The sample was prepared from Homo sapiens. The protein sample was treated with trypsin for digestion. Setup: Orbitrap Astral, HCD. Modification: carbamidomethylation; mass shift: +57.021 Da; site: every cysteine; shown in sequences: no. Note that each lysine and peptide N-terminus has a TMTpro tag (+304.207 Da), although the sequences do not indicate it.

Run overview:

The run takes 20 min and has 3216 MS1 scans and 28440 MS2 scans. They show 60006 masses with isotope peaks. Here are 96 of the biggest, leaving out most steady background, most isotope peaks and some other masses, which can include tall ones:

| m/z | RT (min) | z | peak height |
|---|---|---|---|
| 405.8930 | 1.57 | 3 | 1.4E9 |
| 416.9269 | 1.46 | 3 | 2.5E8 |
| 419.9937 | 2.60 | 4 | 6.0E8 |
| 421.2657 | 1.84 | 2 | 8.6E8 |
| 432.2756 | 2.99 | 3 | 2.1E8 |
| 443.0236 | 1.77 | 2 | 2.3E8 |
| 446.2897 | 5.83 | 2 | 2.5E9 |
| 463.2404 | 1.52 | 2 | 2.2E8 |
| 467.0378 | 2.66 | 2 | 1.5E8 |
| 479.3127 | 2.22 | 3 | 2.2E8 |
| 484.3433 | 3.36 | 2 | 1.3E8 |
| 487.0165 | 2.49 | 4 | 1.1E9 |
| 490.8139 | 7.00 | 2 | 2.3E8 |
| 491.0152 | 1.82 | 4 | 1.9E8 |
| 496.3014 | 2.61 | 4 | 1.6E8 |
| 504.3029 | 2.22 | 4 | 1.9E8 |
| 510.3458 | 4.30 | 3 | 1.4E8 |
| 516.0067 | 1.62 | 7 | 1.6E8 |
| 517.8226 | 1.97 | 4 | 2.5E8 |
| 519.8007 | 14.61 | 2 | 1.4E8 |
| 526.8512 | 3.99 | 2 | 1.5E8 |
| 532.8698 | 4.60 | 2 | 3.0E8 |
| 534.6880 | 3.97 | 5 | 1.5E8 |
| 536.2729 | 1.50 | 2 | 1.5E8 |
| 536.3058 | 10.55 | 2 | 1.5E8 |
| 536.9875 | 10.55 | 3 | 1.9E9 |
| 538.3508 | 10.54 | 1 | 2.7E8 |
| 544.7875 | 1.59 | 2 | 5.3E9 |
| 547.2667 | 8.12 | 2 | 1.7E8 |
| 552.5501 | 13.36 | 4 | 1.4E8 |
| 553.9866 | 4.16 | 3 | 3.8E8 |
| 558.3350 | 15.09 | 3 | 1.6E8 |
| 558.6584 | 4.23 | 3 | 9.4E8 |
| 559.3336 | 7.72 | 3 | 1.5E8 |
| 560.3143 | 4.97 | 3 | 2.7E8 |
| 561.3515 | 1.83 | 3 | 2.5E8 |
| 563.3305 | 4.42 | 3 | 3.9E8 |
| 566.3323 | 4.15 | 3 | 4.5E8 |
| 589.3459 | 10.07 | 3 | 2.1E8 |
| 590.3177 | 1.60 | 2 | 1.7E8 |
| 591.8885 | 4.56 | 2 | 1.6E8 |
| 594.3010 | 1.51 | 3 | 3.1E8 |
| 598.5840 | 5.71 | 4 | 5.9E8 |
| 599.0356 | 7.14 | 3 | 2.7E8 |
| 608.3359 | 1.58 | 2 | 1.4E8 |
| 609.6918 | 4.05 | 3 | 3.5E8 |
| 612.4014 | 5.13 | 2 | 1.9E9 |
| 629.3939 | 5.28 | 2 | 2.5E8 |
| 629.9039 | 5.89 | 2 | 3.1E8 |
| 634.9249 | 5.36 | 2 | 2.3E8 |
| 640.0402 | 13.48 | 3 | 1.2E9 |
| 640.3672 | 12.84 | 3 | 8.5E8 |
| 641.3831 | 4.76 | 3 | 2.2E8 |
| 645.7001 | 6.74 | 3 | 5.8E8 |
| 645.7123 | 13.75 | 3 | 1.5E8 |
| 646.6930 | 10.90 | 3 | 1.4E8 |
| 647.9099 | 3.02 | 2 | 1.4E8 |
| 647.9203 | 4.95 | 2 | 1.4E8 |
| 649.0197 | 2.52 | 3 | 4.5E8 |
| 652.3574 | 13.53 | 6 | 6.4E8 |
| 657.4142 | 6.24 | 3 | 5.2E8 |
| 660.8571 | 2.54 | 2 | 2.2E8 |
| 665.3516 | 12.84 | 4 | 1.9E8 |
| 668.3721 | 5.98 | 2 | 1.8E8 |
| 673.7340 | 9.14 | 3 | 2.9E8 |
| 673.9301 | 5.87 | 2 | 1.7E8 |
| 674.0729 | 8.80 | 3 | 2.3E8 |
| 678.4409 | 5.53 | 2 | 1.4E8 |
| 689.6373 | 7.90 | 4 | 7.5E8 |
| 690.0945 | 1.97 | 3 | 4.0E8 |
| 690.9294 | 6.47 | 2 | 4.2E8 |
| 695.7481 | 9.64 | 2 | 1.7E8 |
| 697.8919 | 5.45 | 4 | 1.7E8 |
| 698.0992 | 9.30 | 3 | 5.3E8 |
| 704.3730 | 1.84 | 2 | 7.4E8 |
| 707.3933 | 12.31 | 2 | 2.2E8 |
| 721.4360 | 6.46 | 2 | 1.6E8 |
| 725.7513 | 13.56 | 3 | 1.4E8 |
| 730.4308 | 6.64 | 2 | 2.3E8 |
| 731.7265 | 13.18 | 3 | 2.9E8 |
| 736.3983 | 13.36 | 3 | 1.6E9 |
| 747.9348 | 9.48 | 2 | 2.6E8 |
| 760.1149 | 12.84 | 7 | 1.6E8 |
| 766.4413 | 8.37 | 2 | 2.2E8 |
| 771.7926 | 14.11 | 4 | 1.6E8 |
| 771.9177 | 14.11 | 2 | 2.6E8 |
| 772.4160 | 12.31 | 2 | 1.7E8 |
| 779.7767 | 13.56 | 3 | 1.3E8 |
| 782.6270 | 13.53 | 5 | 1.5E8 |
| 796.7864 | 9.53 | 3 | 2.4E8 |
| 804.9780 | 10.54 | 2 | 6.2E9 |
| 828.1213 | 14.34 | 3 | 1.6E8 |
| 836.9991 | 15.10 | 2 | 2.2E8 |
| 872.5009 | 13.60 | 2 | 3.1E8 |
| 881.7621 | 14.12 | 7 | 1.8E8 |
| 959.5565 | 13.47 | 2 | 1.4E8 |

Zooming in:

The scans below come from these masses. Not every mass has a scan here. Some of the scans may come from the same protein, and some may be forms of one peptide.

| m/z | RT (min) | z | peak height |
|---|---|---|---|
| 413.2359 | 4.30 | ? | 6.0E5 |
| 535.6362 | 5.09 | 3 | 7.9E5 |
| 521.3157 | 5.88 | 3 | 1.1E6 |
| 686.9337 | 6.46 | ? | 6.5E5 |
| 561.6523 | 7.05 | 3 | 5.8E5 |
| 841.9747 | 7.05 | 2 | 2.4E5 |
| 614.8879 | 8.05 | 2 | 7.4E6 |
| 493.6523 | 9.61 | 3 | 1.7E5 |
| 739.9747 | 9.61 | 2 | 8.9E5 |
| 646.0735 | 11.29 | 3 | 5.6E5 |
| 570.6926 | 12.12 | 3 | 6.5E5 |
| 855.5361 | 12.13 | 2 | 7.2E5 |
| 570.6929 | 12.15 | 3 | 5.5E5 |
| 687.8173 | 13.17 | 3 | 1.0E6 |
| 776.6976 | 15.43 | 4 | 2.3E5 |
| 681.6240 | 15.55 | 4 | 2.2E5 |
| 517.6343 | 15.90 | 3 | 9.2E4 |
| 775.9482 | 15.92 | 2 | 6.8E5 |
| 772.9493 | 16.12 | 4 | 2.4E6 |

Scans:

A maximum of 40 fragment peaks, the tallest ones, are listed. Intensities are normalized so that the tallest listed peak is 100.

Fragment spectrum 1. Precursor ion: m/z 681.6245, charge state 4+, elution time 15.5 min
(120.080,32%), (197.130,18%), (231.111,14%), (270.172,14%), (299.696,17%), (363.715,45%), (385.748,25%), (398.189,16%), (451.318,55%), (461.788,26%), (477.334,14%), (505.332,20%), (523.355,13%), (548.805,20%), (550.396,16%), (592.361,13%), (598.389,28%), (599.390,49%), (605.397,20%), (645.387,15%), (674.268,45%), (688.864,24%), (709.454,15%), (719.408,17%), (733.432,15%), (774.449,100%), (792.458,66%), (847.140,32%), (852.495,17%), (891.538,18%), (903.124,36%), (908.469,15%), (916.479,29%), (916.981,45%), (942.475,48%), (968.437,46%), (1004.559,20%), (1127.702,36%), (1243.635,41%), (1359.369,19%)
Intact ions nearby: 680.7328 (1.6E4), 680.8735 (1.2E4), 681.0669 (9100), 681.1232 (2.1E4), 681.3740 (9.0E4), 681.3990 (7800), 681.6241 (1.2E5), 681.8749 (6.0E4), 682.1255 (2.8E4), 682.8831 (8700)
Suggested sequence: LSWTVPEGQFDSFVVQFK selected as M+1
P(correct): 80%
Competing matches: none of these, 20%
From: Tenascin-X (TNXB, P22105), if the peptide is right
Annotation: 451.318 y1, 598.389 y2, 299.696 y2++, 916.479 y13++, 505.332 b2, 792.458 b4, 891.538 b5, 774.449 b4-H2O, 477.334 a2, 120.080 immonium F, 599.390 y2 M+1, 916.981 y13++ M+1

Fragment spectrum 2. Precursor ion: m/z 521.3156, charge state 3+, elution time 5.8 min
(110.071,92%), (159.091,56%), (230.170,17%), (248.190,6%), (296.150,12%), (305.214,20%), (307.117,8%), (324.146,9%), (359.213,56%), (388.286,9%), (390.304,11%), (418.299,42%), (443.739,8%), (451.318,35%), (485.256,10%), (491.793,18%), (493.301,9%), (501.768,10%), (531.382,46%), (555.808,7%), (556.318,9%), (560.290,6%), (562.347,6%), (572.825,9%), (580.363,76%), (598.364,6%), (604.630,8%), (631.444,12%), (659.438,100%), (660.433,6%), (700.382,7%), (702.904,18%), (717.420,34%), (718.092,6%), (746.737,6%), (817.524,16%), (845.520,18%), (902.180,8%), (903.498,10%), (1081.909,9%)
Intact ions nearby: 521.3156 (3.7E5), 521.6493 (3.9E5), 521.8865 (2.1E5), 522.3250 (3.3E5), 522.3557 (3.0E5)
Suggested sequence: LLQWHEK
P(correct): 99%
From: Actin-related protein 2/3 complex subunit 5-like protein (ARPC5L, Q9BPX5) (or a close relative)
Annotation: 451.318 y1, 580.363 y2, 717.420 y3, 359.213 y3++, 903.498 y4, 572.825 y6++, 418.299 b1, 531.382 b2, 659.438 b3, 845.520 b4, 491.793 b5++, 556.318 b6++, 562.347 y2-H2O, 443.739 y4-NH3++, 390.304 a1, 631.444 a3, 817.524 a4, 296.150 int. WH-CO, 324.146 int. WH, 110.071 immonium H, 159.091 immonium W, 305.214 whole tag

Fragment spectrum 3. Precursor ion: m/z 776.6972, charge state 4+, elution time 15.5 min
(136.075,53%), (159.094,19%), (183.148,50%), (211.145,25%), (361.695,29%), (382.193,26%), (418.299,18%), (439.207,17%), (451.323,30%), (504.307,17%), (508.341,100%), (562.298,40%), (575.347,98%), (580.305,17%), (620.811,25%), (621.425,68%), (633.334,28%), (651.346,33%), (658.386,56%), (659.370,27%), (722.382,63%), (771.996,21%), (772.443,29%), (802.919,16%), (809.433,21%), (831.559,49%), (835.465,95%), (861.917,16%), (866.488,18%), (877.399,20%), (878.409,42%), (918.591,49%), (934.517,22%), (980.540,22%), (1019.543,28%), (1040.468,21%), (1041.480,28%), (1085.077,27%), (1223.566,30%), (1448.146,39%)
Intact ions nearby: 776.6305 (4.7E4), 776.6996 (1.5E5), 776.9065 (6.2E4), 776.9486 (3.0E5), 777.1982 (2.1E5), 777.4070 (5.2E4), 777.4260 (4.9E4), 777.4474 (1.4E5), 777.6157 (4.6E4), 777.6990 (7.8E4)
Suggested sequence: GAAAM[Oxidation]IPGPQ[Deamidated]TVATEIRSLSPIIGK
P(correct): 65%
Competing matches: GAAAM[Oxidation]IPGPQTVATEIR[Deamidated]SLSPIIGK, 10%; none of these, 25%
Same sequence; the site is what is uncertain.
From: Band 4.1-like protein 1 (EPB41L1, Q9H4G0), if the peptide is right
Annotation (first sequence): 451.323 y1, 508.341 y2, 621.425 y3, 831.559 y5, 918.591 y6, 504.307 b3, 575.347 b4, 722.382 b5, 835.465 b6, 658.386 b5-CH4SO, 1085.077 b19-NH3++, 772.443 prec-NH3++++, 183.148 int. IP-CO, 211.145 int. IP

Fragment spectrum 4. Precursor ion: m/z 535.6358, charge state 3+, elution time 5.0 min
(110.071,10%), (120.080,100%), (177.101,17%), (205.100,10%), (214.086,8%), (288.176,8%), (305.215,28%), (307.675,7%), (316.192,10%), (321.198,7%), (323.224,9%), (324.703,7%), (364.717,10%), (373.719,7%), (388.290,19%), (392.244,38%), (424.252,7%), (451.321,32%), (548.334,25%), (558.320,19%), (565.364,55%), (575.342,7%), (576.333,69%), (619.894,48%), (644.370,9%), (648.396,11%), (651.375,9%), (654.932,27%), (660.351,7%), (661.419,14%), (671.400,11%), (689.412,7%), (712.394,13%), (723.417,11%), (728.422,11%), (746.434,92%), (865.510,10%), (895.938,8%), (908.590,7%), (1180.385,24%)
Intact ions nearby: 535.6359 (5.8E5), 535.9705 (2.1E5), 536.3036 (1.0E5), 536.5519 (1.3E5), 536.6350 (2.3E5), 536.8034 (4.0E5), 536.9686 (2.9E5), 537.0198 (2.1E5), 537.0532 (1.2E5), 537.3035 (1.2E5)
Suggested sequence: SPSIGFM[Oxidation]NK
P(correct): 99%
From: Ubiquitin-conjugating enzyme E2 H (UBE2H, P62256)
Annotation: 451.321 y1, 565.364 y2, 712.394 y3, 392.244 b1, 576.333 b3, 689.412 b4, 746.434 b5, 648.396 y3-CH4SO, 558.320 b3-H2O, 671.400 b4-H2O, 728.422 b5-H2O, 548.334 a3, 661.419 a4, 120.080 immonium F, 305.215 whole tag

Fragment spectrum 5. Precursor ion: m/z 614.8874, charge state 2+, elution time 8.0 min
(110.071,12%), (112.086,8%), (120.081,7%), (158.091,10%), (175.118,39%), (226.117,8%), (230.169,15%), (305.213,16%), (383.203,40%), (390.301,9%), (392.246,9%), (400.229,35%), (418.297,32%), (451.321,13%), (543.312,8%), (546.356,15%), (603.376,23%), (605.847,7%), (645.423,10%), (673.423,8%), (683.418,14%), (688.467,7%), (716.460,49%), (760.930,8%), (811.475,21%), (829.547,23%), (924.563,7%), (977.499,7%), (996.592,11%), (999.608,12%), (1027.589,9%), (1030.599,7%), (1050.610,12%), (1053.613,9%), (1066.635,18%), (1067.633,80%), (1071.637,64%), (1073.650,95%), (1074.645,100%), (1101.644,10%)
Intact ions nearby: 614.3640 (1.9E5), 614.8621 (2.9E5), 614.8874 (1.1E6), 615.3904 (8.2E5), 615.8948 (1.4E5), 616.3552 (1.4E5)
Suggested sequence: LQGLIPGAR
P(correct): 99%
From: Tenascin-X (TNXB, P22105)
Annotation: 175.118 y1, 400.229 y4, 683.418 y7, 811.475 y8, 418.297 b1, 546.356 b2, 603.376 b3, 716.460 b4, 829.547 b5, 158.091 y1-NH3, 383.203 y4-NH3, 390.301 a1, 688.467 a4, 226.117 int. PGA, 112.086 immonium R-NH3, 305.213 whole tag

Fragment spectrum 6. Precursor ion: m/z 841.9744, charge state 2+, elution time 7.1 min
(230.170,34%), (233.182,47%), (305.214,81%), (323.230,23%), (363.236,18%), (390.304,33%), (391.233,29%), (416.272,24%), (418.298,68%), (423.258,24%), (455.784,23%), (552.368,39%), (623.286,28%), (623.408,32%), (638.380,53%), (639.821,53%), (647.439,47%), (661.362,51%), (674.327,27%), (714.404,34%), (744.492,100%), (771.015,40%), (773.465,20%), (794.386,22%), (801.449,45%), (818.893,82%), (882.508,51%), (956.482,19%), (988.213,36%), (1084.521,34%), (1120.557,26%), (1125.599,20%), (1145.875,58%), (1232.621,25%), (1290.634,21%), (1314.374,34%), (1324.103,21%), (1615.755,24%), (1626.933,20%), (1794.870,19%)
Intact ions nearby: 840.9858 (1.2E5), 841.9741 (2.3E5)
Suggested sequence: IYGYVCATK
P(correct): 99%
From: Ubiquitin carboxyl-terminal hydrolase CYLD (CYLD, Q9NQC7)
Annotation: 552.368 y2, 623.408 y3, 882.508 y5, 418.298 b1, 638.380 b3, 801.449 b4, 1232.621 b8, 390.304 a1, 305.214 whole tag

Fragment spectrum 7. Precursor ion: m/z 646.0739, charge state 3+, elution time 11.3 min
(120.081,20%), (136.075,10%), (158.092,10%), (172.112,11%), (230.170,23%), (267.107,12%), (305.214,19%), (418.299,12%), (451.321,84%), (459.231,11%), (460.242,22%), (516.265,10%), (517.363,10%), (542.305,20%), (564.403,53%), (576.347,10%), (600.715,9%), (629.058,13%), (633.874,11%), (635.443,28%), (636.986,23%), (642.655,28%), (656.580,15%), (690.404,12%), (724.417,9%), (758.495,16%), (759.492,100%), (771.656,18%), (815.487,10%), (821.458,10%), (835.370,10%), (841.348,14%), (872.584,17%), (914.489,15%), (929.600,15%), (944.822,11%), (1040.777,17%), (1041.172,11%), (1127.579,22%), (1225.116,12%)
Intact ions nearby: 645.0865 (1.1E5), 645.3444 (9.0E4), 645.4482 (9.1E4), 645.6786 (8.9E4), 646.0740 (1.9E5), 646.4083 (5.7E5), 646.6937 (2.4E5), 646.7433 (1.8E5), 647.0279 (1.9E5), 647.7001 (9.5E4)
Suggested sequence: LVEIIGSRQ[Deamidated]ALK
P(correct): 90%
From: Ethylmalonyl-CoA decarboxylase (ECHDC1, Q9NTX5)
Annotation: 451.321 y1, 564.403 y2, 635.443 y3, 418.299 b1, 517.363 b2, 759.492 b4, 872.584 b5, 929.600 b6, 305.214 whole tag

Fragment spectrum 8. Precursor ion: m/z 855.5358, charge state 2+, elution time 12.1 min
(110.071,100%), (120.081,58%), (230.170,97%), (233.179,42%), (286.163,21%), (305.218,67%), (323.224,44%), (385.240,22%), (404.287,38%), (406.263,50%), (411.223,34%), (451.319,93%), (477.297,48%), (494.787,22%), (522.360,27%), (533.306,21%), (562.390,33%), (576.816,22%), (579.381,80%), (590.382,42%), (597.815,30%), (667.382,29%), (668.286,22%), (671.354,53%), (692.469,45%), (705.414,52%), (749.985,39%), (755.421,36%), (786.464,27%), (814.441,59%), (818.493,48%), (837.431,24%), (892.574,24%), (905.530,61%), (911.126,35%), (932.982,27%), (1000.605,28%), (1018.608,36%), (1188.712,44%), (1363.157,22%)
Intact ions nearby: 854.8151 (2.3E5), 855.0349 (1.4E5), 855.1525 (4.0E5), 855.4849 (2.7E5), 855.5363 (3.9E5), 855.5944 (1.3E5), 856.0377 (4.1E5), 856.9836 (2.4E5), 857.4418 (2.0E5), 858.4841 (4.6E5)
Suggested sequence: TAIDLSLLGAK
P(correct): 99%
From: [F-actin]-monooxygenase MICAL3 (MICAL3, Q7RTP6)
Annotation: 451.319 y1, 522.360 y2, 579.381 y3, 692.469 y4, 892.574 y6, 406.263 b1, 477.297 b2, 590.382 b3, 705.414 b4, 818.493 b5, 905.530 b6, 1018.608 b7, 1188.712 b9, 1000.605 b7-H2O, 562.390 a3

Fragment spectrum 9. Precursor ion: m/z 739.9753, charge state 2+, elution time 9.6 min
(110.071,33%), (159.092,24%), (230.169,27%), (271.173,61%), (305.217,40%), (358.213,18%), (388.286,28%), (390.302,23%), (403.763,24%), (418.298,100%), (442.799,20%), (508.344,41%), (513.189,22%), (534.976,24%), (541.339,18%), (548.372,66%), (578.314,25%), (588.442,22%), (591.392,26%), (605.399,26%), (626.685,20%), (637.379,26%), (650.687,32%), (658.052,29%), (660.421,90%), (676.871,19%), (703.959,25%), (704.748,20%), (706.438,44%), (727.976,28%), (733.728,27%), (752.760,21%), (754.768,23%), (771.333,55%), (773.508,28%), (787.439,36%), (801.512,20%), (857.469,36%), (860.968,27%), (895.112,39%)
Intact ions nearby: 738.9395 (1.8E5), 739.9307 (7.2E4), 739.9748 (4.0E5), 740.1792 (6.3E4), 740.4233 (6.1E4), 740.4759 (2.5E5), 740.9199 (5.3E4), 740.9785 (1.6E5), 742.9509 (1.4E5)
Suggested sequence: LLELTGPK
P(correct): 98%
From: Alpha-1B-glycoprotein (A1BG, P04217)
Annotation: 548.372 y2, 605.399 y3, 706.438 y4, 418.298 b1, 660.421 b3, 773.508 b4, 801.512 y5-H2O, 390.302 a1, 305.217 whole tag

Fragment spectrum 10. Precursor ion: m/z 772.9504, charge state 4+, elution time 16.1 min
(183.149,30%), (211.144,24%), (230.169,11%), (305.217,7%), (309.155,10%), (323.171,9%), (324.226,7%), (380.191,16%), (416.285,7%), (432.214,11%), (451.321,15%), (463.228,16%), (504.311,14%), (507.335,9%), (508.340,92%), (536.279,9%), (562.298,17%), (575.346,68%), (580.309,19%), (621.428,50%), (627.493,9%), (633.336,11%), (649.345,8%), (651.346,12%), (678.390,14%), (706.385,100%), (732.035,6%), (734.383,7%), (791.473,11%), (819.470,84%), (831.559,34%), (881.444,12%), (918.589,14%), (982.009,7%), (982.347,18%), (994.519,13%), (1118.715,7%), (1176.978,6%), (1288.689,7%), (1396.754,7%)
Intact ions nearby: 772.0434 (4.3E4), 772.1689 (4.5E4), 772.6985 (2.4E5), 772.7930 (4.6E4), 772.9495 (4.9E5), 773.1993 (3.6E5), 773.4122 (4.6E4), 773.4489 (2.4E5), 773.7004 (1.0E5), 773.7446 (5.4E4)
Suggested sequence: GAAAMIPGPQ[Deamidated]TVATEIRSLSPIIGK selected as M+1
P(correct): 50%
Competing matches: GAAAMIPGPQTVATEIRSLSPIIGK selected as M+2, 40%
The extra dalton could be deamidation or an isotope peak.
From: Band 4.1-like protein 1 (EPB41L1, Q9H4G0)
Annotation (first sequence): 451.321 y1, 508.340 y2, 621.428 y3, 831.559 y5, 416.285 y5++, 918.589 y6, 1118.715 y8, 504.311 b3, 575.346 b4, 706.385 b5, 819.470 b6, 507.335 y7-H2O++, 678.390 a5, 791.473 a6, 183.149 int. IP-CO, 211.144 int. IP, 324.226 int. PII

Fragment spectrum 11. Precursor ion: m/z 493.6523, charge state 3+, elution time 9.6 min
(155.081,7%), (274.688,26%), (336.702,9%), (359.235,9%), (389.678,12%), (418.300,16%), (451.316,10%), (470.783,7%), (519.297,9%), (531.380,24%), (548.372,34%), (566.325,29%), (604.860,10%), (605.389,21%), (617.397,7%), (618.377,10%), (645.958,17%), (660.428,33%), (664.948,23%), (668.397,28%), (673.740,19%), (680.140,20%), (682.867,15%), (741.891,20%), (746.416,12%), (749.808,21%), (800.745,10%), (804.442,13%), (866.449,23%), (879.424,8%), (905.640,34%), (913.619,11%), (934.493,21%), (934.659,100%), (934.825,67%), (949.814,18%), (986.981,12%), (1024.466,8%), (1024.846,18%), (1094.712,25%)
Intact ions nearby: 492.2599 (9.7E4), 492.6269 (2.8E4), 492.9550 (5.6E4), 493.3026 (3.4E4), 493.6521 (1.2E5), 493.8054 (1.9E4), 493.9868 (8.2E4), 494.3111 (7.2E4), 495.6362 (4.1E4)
Same neutral mass as scan 9, in a different charge state and at about the same time. Shared peaks include scan 9's b1, b3, y2 and y3.
Suggested sequence: LLELTGPK
P(correct): 99%
From: Alpha-1B-glycoprotein (A1BG, P04217)
Annotation: 451.316 y1, 548.372 y2, 274.688 y2++, 605.389 y3, 418.300 b1, 531.380 b2, 660.428 b3

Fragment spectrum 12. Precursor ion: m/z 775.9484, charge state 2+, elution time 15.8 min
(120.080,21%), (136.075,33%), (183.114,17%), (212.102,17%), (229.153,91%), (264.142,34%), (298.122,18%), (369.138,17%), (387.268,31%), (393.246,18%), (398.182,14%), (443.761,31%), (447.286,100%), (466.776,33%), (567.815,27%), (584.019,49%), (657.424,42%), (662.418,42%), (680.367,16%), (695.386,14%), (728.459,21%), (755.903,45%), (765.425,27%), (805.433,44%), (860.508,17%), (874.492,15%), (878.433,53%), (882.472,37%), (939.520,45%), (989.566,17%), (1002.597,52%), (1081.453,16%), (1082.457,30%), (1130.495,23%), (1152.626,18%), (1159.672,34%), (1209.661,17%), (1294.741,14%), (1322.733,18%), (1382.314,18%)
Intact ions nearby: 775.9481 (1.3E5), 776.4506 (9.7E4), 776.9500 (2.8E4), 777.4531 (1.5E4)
Suggested sequence: AAPLAGFGYGLPI
P(correct): 99%
From: [Pyruvate dehydrogenase (acetyl-transferring)] kinase isozyme 3, mitochondrial (PDK3, Q15120)
Annotation: 229.153 y2, 447.286 b2, 657.424 b4, 728.459 b5, 989.566 b8, 1152.626 b9, 1209.661 b10, 1322.733 b11, 1294.741 a11, 120.080 immonium F, 136.075 immonium Y

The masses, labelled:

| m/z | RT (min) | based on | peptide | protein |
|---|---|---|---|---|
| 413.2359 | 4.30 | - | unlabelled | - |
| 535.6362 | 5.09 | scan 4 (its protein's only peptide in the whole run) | SPSIGFM[Oxidation]NK | UBE2H (rests on one peptide) |
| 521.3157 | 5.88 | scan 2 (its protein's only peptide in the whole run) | LLQWHEK | ARPC5L (or a close relative) (rests on one peptide) |
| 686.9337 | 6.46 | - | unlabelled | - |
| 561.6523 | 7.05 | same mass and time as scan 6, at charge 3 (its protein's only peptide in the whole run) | IYGYVCATK | CYLD (rests on one peptide) |
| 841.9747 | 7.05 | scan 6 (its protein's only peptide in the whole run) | IYGYVCATK | CYLD (rests on one peptide) |
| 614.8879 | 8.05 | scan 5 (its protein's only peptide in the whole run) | LQGLIPGAR | TNXB (rests on one peptide) |
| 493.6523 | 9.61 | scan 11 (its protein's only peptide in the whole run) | LLELTGPK | A1BG (rests on one peptide) |
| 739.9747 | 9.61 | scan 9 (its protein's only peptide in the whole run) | LLELTGPK | A1BG (rests on one peptide) |
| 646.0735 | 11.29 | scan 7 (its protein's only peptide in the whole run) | LVEIIGSRQ[Deamidated]ALK | ECHDC1 (rests on one peptide) |
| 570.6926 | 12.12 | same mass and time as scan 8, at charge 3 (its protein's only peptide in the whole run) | TAIDLSLLGAK | MICAL3 (rests on one peptide) |
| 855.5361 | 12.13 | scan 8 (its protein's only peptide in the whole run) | TAIDLSLLGAK | MICAL3 (rests on one peptide) |
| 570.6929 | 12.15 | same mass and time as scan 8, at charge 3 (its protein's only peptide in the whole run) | TAIDLSLLGAK | MICAL3 (rests on one peptide) |
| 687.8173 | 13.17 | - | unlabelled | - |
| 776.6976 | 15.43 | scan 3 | GAAAM[Oxidation]IPGPQ[Deamidated]TVATEIRSLSPIIGK (uncertain) | EPB41L1, if the peptide is right |
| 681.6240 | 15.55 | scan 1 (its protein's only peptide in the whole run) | LSWTVPEGQFDSFVVQFK selected as M+1 (uncertain) | TNXB, if the peptide is right (rests on one peptide) |
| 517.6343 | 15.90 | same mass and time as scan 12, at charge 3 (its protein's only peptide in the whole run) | AAPLAGFGYGLPI | PDK3 (rests on one peptide) |
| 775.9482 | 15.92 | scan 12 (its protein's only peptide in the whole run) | AAPLAGFGYGLPI | PDK3 (rests on one peptide) |
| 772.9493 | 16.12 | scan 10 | GAAAMIPGPQ[Deamidated]TVATEIRSLSPIIGK selected as M+1 (uncertain) | EPB41L1 |